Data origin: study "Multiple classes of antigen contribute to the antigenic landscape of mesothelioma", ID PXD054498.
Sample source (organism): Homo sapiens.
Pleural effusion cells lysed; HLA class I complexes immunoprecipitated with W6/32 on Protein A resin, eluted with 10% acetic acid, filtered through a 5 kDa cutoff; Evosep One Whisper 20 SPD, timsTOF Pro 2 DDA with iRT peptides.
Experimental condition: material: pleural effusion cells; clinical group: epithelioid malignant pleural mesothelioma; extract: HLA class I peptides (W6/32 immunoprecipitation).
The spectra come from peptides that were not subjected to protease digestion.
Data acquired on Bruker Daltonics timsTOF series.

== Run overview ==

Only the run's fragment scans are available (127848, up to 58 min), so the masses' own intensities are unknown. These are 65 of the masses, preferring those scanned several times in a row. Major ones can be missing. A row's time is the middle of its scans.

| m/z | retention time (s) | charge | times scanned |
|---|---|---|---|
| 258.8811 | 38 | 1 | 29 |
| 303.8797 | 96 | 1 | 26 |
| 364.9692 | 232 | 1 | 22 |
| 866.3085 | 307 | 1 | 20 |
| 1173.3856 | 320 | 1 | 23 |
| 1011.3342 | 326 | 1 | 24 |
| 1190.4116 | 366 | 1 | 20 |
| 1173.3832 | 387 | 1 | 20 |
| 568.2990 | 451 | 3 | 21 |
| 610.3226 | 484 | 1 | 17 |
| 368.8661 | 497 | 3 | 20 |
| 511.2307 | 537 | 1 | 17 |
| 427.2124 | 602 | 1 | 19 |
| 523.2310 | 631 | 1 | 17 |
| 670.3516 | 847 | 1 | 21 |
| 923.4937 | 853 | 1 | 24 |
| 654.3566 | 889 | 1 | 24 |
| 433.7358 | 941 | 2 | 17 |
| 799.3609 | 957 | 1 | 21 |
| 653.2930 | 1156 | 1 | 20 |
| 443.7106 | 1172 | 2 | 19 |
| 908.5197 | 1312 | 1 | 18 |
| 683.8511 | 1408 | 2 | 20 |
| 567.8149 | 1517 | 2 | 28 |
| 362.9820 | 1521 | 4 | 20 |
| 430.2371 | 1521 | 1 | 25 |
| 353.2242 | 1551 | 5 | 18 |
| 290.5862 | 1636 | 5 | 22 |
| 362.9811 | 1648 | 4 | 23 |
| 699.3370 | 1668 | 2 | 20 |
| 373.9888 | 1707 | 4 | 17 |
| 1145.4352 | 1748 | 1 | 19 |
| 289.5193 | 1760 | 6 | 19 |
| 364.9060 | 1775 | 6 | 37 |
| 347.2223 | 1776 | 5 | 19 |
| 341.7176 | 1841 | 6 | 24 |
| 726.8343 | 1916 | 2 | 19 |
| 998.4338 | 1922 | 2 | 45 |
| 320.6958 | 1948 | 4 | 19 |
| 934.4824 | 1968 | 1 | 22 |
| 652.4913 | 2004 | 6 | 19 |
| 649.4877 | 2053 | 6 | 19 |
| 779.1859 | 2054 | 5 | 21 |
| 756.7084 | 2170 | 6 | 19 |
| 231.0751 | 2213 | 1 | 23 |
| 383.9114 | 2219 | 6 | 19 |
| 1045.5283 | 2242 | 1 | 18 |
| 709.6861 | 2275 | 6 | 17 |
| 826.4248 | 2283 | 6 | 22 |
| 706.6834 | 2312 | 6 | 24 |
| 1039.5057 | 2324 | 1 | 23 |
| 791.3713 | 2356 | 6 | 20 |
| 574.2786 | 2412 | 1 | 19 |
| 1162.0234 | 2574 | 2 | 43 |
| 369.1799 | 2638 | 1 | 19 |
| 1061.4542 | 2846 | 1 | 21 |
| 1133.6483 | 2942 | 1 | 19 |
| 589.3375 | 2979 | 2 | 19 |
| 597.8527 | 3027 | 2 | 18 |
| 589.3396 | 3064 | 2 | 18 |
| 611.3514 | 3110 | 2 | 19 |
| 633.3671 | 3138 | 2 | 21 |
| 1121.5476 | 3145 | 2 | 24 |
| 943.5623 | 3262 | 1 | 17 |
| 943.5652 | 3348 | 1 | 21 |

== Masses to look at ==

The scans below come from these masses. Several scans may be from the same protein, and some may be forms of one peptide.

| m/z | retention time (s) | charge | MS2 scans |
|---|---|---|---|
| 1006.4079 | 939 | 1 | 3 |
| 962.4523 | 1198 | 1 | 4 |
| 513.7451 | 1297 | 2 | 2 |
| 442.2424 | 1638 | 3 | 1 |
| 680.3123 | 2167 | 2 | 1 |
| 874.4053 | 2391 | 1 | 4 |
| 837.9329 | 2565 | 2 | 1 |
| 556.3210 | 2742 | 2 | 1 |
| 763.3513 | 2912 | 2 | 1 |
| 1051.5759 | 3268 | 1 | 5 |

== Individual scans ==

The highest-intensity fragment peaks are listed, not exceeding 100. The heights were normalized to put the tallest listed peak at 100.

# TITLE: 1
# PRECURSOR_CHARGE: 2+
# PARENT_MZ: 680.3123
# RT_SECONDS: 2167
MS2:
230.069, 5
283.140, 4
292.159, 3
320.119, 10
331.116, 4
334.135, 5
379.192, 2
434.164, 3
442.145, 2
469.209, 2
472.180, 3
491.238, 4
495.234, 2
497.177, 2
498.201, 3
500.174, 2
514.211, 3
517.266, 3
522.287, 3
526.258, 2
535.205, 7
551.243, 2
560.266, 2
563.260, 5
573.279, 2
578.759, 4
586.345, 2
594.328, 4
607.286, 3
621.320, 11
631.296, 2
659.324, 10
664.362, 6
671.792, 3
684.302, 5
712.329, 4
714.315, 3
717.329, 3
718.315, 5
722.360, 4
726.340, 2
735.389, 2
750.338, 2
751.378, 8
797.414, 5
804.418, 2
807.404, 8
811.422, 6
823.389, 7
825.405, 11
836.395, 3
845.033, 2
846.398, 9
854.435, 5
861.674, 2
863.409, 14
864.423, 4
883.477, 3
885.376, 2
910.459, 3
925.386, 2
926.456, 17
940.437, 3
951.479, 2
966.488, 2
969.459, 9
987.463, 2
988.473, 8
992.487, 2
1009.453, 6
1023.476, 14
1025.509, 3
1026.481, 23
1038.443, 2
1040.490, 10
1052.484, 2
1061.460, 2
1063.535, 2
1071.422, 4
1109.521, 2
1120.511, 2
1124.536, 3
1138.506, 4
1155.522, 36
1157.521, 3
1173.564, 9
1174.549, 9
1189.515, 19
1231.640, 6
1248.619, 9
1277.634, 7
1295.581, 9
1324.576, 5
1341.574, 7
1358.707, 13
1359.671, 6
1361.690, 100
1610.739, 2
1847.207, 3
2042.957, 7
Peaks accounted for:
  320.119 y2
  434.164 y3
  535.205 y4
  863.409 y7
  1026.481 y8
  1173.564 y9
  334.135 b3
  712.329 b6
  825.405 b7
  926.456 b8
  1040.490 b9
  1155.522 b10
  717.329 y6-18
  718.315 y6-17
  846.398 y7-17
  1009.453 y8-17
  578.759 y9-17^2
  607.286 b5-18
  807.404 b7-18
  1023.476 b9-17
  1138.506 b10-17
  797.414 a7
  671.792 p-17^2
  331.116 TND internal
  379.192 YKS internal
  526.258 FYKS internal
  864.423 y7 13C
  1174.549 y9 13C
Likeliest peptide: GEFYKSLTNDW (firm)
Source protein: Heat shock protein HSP 90-beta (HSP90AB1, P08238) (or a close relative)

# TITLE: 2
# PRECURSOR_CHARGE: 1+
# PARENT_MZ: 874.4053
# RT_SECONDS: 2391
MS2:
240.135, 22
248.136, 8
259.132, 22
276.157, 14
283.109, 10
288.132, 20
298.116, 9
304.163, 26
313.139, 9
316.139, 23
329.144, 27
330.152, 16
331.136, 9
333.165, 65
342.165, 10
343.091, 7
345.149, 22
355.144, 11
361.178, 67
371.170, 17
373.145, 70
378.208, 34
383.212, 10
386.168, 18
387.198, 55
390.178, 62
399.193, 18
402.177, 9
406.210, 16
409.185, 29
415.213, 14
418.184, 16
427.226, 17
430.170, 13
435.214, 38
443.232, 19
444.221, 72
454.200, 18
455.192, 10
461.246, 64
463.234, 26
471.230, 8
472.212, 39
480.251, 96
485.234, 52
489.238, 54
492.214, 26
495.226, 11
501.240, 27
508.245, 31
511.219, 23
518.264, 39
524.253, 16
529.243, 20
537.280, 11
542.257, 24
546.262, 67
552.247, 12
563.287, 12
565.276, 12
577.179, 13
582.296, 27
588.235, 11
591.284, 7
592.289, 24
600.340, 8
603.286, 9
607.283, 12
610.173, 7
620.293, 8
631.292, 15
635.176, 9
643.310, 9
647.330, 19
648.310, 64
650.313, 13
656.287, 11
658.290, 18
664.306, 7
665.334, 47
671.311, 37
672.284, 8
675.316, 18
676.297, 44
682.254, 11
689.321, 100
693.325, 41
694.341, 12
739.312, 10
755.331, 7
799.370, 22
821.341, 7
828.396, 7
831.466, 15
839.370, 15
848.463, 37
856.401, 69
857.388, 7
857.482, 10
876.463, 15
Peaks accounted for:
  329.144 y2
  386.168 y3
  485.234 y4
  542.257 y5
  689.321 y6
  390.178 b4
  489.238 b5
  546.262 b6
  693.325 b7
  373.145 b4-17
  471.230 b5-18
  472.212 b5-17
  529.243 b6-17
  675.316 b7-18
  676.297 b7-17
  461.246 a5
  518.264 a6
  665.334 a7
  856.401 p-18
  857.388 p-17
  304.163 FGV internal
  361.178 FGVG internal
Likeliest peptide: GQFGVGFY (firm)
Source protein: Heat shock protein HSP 90-beta (HSP90AB1, P08238) (or a close relative)

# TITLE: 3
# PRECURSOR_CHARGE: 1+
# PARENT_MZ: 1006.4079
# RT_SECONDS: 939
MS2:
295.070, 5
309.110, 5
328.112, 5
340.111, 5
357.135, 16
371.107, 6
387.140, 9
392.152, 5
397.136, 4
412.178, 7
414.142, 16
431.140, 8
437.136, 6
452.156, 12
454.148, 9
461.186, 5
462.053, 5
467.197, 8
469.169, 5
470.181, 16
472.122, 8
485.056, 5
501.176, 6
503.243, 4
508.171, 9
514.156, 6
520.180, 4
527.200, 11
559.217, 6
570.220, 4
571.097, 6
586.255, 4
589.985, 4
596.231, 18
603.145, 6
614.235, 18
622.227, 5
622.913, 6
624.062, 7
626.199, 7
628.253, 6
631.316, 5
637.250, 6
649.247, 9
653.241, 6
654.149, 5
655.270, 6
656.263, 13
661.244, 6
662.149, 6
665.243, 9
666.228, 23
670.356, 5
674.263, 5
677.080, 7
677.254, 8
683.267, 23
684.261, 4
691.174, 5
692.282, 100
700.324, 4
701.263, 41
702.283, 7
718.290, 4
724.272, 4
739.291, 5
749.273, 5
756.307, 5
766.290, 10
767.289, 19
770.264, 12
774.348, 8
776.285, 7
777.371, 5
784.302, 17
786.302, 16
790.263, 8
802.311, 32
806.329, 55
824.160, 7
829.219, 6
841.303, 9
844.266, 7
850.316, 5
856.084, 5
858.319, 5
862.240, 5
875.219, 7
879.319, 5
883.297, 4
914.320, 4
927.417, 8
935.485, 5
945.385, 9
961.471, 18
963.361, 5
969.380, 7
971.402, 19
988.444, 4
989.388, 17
Peaks accounted for:
  692.282 y6
  806.329 y7
  412.178 b4
  527.200 b5
  614.235 b6
  701.263 b7
  802.311 b8
  674.263 y6-18
  596.231 b6-18
  784.302 b8-18
  387.140 PDSS internal
Likeliest peptide: AENPDSSTW (firm)
Source protein: Potassium voltage-gated channel subfamily KQT member 1 (KCNQ1, P51787)

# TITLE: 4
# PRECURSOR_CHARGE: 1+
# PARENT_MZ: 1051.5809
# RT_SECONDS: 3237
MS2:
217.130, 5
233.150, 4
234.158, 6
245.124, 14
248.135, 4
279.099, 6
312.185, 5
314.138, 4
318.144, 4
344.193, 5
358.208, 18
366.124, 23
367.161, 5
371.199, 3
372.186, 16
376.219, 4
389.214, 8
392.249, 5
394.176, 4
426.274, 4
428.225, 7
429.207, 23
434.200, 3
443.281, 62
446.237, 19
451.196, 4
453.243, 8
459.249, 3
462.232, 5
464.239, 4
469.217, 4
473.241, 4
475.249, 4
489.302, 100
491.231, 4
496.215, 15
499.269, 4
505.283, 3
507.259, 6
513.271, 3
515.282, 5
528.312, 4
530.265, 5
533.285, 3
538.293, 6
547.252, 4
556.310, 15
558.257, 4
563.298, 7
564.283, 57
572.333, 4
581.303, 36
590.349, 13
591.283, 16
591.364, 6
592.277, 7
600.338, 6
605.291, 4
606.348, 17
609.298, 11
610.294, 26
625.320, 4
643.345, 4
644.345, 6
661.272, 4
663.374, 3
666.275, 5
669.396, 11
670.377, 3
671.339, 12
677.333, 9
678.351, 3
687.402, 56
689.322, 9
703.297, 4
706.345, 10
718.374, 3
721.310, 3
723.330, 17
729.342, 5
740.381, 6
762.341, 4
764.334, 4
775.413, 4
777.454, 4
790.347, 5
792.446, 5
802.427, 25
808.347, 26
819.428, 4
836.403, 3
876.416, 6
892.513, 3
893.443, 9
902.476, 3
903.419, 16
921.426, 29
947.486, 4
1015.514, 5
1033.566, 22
Peaks accounted for:
  233.150 y2
  443.281 y4
  606.348 y5
  663.374 y6
  389.214 b3
  446.237 b4
  609.298 b5
  706.345 b6
  819.428 b7
  428.225 b4-18
  429.207 b4-17
  591.283 b5-18
  592.277 b5-17
  689.322 b6-17
  802.427 b7-17
  902.476 b8-18
  248.135 a2
  581.303 a5
  678.351 a6
  1033.566 p-18
  312.185 PIT internal
  318.144 GYP internal
  475.249 YPIT internal
Likeliest peptide: QFIGYPITL (fair); alternatively QFLGYPITL (speculative)
Source protein: Heat shock protein HSP 90-beta (HSP90AB1, P08238) (or a close relative)
Probable second peptide in the scan: AFESEPLFL (1+, m/z 1052.52): y3 392.249, y4 489.302, b6 661.272, b8 921.426

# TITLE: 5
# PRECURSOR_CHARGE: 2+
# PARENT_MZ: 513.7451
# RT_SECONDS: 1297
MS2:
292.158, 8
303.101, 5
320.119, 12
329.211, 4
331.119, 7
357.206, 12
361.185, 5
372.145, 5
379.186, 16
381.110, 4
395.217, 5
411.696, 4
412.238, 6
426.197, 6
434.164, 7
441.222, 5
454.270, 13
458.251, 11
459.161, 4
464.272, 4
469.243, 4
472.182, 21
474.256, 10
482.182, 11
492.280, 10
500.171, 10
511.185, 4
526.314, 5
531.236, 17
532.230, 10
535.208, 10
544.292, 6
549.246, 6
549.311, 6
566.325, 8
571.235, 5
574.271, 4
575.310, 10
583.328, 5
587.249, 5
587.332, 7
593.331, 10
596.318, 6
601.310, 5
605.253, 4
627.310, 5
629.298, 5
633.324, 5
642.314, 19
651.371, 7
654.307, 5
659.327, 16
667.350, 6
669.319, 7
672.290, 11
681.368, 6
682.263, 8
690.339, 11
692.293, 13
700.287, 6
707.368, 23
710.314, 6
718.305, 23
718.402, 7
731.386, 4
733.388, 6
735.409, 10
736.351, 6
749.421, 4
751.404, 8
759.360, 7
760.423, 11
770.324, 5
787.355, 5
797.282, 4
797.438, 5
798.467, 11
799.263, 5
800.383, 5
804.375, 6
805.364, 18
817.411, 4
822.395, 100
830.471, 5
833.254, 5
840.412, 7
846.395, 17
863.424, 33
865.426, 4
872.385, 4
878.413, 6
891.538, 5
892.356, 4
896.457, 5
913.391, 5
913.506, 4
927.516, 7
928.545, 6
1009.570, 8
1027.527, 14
Compared with scan 1, the neutral mass is about 333.13 Da lighter. The peaks in common include scan 1's y2, y3, y4 and y7. Moved by the same mass: scan 1's b6 to 379.186 (b3 here), b7 to 492.280 (b4 here), b8 to 593.331 (b5 here), b9 to 707.368 (b6 here), b10 to 822.395 (b7 here).
Peaks accounted for:
  320.119 y2
  434.164 y3
  535.208 y4
  863.424 y7
  292.158 b2
  379.186 b3
  492.280 b4
  593.331 b5
  707.368 b6
  822.395 b7
  411.696 b7^2
  718.305 y6-17
  846.395 y7-17
  361.185 b3-18
  474.256 b4-18
  575.310 b5-18
  690.339 b6-17
  804.375 b7-18
  805.364 b7-17
  329.211 KSL internal
  331.119 TND internal
Likeliest peptide: YKSLTNDW (firm)
Source protein: Heat shock protein HSP 90-beta (HSP90AB1, P08238) (or a close relative)

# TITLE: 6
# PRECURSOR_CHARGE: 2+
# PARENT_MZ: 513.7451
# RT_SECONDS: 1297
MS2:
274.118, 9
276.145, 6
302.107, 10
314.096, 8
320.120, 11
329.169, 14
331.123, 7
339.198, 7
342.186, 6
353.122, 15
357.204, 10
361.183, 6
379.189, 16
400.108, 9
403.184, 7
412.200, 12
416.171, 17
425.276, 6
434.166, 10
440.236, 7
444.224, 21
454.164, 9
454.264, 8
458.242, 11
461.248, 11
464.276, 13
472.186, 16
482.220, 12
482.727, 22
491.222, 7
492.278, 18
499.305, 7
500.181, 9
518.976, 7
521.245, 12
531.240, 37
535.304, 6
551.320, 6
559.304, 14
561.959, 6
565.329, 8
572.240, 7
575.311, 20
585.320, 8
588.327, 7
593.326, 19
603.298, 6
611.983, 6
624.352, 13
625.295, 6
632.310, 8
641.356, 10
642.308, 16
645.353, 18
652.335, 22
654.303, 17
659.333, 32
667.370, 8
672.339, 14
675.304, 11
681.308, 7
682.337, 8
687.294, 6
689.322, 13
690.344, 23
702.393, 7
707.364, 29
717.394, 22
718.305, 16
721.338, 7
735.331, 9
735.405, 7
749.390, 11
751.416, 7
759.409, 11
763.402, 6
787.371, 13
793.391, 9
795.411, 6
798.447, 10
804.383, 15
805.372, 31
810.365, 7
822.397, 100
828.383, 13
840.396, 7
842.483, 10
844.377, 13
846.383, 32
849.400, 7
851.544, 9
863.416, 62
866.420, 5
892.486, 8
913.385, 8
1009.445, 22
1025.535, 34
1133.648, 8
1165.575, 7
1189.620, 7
The same precursor as scan 5 and at about the same time. The peaks in common include that scan's b3, b4, b5, b6, b7, y2, y3 and y7.
Peaks accounted for:
  320.120 y2
  434.166 y3
  735.331 y6
  863.416 y7
  379.189 b3
  492.278 b4
  593.326 b5
  707.364 b6
  822.397 b7
  302.107 y2-18
  718.305 y6-17
  846.383 y7-17
  361.183 b3-18
  575.311 b5-18
  690.344 b6-17
  804.383 b7-18
  805.372 b7-17
  403.184 b7-17^2
  464.276 a4
  565.329 a5
  331.123 TND internal
Likeliest peptide: YKSLTNDW (firm)
Source protein: Heat shock protein HSP 90-beta (HSP90AB1, P08238) (or a close relative)

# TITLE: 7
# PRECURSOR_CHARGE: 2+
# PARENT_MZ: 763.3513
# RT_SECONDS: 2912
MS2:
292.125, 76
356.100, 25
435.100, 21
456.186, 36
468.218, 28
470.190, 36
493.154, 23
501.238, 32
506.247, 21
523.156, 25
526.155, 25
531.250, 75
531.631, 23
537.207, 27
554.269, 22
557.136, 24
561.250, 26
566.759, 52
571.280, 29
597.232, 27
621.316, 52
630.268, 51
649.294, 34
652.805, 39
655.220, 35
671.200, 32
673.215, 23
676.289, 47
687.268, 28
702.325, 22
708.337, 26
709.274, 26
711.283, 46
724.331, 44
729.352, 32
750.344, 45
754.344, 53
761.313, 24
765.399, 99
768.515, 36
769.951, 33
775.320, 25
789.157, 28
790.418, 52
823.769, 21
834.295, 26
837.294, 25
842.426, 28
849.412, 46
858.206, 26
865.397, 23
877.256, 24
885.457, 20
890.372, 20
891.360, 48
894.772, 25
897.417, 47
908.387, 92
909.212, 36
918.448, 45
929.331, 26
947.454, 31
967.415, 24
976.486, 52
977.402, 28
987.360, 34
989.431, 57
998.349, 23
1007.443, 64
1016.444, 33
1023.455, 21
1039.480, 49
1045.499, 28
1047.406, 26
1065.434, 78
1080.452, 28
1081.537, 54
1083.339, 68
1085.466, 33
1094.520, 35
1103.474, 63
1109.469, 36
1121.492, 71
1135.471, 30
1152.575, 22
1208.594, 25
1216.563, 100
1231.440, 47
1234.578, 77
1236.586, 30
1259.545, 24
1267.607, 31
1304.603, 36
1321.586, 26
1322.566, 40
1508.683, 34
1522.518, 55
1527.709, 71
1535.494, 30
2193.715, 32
Peaks accounted for:
  292.125 y2
  765.399 y7
  1081.537 y10
  1152.575 y11
  1267.607 y12
  630.268 b6
  761.313 b7
  908.387 b8
  1007.443 b9
  1121.492 b11
  561.250 b11^2
  1234.578 b12
  1321.586 b13
  501.238 y5-18
  356.100 b3-18
  890.372 b8-18
  891.360 b8-17
  989.431 b9-18
  1103.474 b11-18
  1216.563 b12-18
  1304.603 b13-17
  652.805 b13-17^2
  754.344 p-18^2
Likeliest peptide: EEDAGKMFVGGLSW (firm)
Source protein: Heterogeneous nuclear ribonucleoprotein A/B (HNRNPAB, Q99729)

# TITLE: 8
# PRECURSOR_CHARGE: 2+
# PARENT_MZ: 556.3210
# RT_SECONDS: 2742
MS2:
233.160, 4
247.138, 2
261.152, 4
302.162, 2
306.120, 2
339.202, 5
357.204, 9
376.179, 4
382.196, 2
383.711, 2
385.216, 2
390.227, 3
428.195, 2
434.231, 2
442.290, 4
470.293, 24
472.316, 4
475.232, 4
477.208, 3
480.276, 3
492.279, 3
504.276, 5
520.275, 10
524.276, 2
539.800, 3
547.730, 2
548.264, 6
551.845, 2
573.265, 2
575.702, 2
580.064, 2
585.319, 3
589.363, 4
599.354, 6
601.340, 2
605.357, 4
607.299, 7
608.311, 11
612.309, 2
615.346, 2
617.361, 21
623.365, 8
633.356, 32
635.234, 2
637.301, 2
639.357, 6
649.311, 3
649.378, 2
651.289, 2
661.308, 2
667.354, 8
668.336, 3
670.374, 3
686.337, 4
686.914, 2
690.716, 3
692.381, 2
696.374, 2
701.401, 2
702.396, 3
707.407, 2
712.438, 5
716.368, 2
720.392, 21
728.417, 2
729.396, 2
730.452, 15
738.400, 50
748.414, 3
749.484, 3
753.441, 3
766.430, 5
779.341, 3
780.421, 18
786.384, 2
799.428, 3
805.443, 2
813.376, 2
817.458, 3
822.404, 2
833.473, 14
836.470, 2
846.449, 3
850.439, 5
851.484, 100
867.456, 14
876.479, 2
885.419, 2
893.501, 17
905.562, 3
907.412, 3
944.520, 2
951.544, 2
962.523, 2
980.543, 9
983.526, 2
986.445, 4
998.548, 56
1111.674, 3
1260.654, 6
Peaks accounted for:
  382.196 y3
  623.365 y5
  738.400 y6
  851.484 y7
  998.548 y8
  261.152 b2
  617.361 b5
  730.452 b6
  893.501 b7
  980.543 b8
  605.357 y5-18
  720.392 y6-18
  833.473 y7-18
  599.354 b5-18
  712.438 b6-18
  876.479 b7-17
  962.523 b8-18
  233.160 a2
  589.363 a5
  376.179 FID internal
  470.293 IDKI internal
  492.279 KIYS internal
  504.276 FIDK internal
  520.275 DKIY internal
Likeliest peptide: IFIDKIYSI (firm)
Source protein: E3 SUMO-protein ligase KIAA1586 (KIAA1586, Q9HCI6)

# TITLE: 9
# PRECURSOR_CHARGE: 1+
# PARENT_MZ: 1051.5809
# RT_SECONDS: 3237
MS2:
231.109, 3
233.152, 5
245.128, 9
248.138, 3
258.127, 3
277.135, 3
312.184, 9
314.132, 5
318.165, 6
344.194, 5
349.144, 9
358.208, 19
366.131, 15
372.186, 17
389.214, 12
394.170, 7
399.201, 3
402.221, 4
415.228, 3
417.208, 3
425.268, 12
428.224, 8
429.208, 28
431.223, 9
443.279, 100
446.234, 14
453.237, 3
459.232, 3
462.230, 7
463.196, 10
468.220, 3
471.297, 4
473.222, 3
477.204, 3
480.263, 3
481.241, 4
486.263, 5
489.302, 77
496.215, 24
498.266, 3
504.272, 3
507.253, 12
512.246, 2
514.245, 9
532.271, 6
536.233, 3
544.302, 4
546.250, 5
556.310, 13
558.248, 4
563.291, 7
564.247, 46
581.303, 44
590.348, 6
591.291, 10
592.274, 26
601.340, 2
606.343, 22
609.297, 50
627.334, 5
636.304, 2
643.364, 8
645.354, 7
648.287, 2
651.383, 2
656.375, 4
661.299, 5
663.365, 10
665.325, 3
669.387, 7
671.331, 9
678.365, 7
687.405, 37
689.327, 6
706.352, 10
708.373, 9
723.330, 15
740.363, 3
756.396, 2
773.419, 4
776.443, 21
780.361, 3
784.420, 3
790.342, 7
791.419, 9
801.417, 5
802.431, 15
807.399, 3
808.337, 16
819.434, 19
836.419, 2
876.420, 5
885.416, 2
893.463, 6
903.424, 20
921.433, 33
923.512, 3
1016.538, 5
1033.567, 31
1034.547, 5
Peaks accounted for:
  443.279 y4
  606.343 y5
  663.365 y6
  776.443 y7
  923.512 y8
  389.214 b3
  446.234 b4
  609.297 b5
  706.352 b6
  819.434 b7
  425.268 y4-18
  645.354 y6-18
  428.224 b4-18
  429.208 b4-17
  591.291 b5-18
  592.274 b5-17
  689.327 b6-17
  801.417 b7-18
  248.138 a2
  581.303 a5
  1033.567 p-18
  1034.547 p-17
  312.184 PIT internal
  431.223 IGYP internal
  481.241 FIGY internal
Likeliest peptide: QFIGYPITL (fair); alternatively QFLGYPITL (speculative)
Source protein: Heat shock protein HSP 90-beta (HSP90AB1, P08238) (or a close relative)

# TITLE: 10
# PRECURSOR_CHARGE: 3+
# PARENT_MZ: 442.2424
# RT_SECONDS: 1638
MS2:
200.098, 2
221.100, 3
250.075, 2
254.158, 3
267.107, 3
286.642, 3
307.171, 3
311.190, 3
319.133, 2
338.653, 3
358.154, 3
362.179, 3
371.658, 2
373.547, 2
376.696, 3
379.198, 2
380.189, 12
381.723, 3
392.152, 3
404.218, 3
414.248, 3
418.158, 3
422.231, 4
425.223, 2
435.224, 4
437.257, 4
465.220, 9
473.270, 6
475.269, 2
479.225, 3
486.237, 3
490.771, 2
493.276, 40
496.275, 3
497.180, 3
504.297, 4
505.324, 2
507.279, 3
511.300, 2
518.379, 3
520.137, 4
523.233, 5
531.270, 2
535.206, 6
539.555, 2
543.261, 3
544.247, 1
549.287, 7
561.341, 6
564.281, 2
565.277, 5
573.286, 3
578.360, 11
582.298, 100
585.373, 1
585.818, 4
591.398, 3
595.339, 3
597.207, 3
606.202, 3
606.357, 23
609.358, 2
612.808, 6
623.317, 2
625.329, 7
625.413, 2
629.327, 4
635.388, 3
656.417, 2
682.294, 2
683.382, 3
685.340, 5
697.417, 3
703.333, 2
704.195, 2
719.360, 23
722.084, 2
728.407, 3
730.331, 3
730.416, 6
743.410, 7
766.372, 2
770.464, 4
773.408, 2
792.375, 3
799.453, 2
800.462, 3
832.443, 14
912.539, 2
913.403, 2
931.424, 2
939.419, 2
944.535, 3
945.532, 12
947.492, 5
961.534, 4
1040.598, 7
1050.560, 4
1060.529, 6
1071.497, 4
Peaks accounted for:
  582.298 y4
  719.360 y5
  832.443 y6
  945.532 y7
  473.270 y7^2
  267.107 b2
  380.189 b3
  493.276 b4
  606.357 b5
  743.410 b6
  565.277 y4-17
  585.818 y9-17^2
  362.179 b3-18
  475.269 b4-18
  578.360 a5
  254.158 PR internal
  504.297 LHPR internal
Likeliest peptide: HEILLHPRYF (firm)
Source protein: DNA-directed RNA polymerase II subunit RPB7 (POLR2G, P62487)

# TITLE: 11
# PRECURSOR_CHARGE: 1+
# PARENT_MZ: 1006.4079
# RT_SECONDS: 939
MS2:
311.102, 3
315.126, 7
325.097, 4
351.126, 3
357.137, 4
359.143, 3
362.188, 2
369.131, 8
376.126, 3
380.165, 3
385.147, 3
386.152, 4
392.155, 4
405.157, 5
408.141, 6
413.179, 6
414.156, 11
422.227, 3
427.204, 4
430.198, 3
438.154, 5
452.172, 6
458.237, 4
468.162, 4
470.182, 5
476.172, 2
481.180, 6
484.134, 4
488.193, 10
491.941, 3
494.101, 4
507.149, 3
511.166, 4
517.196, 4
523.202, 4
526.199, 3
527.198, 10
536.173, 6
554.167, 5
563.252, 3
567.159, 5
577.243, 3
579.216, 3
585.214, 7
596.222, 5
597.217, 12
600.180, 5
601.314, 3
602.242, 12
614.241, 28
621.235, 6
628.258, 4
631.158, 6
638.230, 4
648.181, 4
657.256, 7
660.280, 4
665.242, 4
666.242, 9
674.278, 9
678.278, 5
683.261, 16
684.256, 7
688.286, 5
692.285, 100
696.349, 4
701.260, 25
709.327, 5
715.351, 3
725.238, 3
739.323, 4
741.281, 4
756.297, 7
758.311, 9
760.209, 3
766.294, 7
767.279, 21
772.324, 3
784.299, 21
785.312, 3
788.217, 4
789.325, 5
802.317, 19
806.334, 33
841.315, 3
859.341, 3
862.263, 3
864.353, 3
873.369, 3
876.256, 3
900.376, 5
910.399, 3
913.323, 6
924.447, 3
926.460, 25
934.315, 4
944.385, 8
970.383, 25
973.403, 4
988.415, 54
Same precursor as scan 3 and at about the same time. Shared peaks include scan 3's b5, b6, b7, b8, y6 and y7.
Peaks accounted for:
  692.285 y6
  806.334 y7
  315.126 b3
  527.198 b5
  614.241 b6
  701.260 b7
  802.317 b8
  577.243 y5-18
  674.278 y6-18
  789.325 y7-17
  596.222 b6-18
  597.217 b6-17
  683.261 b7-18
  684.256 b7-17
  784.299 b8-18
  785.312 b8-17
  988.415 p-18
  414.156 NPDS internal
  488.193 PDSST internal
Likeliest peptide: AENPDSSTW (firm)
Source protein: Potassium voltage-gated channel subfamily KQT member 1 (KCNQ1, P51787)

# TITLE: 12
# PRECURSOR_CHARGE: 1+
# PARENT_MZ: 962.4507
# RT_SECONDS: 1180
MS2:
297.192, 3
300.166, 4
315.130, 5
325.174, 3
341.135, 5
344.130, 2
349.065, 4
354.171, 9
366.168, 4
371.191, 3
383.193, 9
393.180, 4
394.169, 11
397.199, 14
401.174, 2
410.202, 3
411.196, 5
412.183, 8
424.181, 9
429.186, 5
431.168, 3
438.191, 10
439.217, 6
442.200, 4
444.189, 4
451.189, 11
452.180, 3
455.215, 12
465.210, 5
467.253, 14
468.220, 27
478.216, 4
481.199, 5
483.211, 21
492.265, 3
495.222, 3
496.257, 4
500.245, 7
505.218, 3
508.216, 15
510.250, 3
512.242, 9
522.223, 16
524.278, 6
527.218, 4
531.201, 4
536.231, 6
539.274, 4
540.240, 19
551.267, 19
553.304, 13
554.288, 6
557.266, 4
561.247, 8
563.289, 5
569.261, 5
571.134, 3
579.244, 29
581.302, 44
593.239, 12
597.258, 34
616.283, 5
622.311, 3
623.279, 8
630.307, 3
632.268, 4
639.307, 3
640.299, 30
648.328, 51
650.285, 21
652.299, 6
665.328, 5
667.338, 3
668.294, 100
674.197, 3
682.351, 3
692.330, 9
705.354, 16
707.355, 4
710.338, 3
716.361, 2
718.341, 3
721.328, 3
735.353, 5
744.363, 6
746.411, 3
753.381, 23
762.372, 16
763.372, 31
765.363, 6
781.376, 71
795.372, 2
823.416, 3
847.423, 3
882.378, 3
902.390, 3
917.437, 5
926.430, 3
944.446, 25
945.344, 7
Peaks accounted for:
  551.267 y6
  648.328 y7
  705.354 y8
  762.372 y9
  315.130 b4
  412.183 b5
  483.211 b6
  540.240 b7
  597.258 b8
  668.294 b9
  781.376 b10
  394.169 b5-18
  465.210 b6-18
  522.223 b7-18
  579.244 b8-18
  650.285 b9-18
  763.372 b10-18
  455.215 a6
  512.242 a7
  569.261 a8
  640.299 a9
  753.381 a10
  944.446 p-18
  354.171 PAGGA internal
  467.253 PAGGAL internal
Likeliest peptide: AEGGPAGGALY (firm)
Source protein: Potassium voltage-gated channel subfamily KQT member 1 (KCNQ1, P51787)

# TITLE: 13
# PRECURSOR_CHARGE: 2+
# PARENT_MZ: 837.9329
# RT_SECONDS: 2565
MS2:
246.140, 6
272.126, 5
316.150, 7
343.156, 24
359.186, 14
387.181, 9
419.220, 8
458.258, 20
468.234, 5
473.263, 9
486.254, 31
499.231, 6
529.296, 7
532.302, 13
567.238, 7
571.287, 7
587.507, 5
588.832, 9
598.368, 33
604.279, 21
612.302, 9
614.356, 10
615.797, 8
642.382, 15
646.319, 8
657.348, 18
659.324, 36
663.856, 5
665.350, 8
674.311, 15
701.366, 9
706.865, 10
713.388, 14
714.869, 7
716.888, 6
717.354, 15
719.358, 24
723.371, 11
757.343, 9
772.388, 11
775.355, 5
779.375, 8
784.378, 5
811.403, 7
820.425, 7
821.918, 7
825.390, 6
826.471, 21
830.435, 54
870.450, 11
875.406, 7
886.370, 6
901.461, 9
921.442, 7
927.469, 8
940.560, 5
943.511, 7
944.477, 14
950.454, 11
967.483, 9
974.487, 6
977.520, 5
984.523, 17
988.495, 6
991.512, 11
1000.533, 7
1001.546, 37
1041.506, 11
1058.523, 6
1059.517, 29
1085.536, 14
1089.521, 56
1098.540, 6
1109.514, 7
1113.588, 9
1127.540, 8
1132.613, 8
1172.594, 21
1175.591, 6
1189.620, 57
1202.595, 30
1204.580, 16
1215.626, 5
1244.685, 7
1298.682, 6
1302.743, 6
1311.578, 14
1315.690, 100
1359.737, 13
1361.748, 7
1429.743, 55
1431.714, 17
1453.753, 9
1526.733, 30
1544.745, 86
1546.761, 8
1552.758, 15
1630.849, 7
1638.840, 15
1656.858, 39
Peaks accounted for:
  246.140 y2
  473.263 y4
  701.366 y6
  1001.546 y9
  1132.613 y10
  1189.620 y11
  1302.743 y12
  1359.737 y13
  316.150 b3
  486.254 b5
  674.311 b7
  775.355 b8
  974.487 b10
  1089.521 b11
  1202.595 b12
  1315.690 b13
  1429.743 b14
  772.388 b15^2
  343.156 y3-17
  984.523 y9-17
  1172.594 y11-17
  779.375 y15-18^2
  468.234 b5-18
  757.343 b8-18
  1298.682 b13-17
  706.865 b14-17^2
  1526.733 b15-17
  458.258 a5
  646.319 a7
  387.181 DTGI internal
Likeliest peptide: VDTGIGMTKADLINNL (firm)
Source protein: Heat shock protein HSP 90-beta (HSP90AB1, P08238) (or a close relative)

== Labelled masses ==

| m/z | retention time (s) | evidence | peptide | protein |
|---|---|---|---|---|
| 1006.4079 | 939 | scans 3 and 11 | AENPDSSTW | KCNQ1 |
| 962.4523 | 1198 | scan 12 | AEGGPAGGALY | KCNQ1 |
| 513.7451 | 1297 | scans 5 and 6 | YKSLTNDW | HSP90AB1 (or a close relative) |
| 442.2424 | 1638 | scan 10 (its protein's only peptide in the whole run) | HEILLHPRYF | POLR2G (rests on one peptide) |
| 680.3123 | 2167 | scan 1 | GEFYKSLTNDW | HSP90AB1 (or a close relative) |
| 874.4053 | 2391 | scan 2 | GQFGVGFY | HSP90AB1 (or a close relative) |
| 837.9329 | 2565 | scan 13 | VDTGIGMTKADLINNL | HSP90AB1 (or a close relative) |
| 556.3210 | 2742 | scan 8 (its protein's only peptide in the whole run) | IFIDKIYSI | KIAA1586 (rests on one peptide) |
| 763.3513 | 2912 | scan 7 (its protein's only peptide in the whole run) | EEDAGKMFVGGLSW | HNRNPAB (rests on one peptide) |
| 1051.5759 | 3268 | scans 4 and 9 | QFIGYPITL (I or L uncertain) | HSP90AB1 (or a close relative) |

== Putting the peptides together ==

- Scans 1, 2, 4, 5, 6, 9 and 13: 5 peptides of Heat shock protein HSP 90-beta (HSP90AB1, P08238). These scans cover residues 87-102, 127-134, 207-215 and 302-312 of its 724 residues. Each could also come from a close relative.
- Scans 3, 11 and 12: 2 peptides of Potassium voltage-gated channel subfamily KQT member 1 (KCNQ1, P51787). These scans cover residues 41-51 and 384-392 of its 676 residues.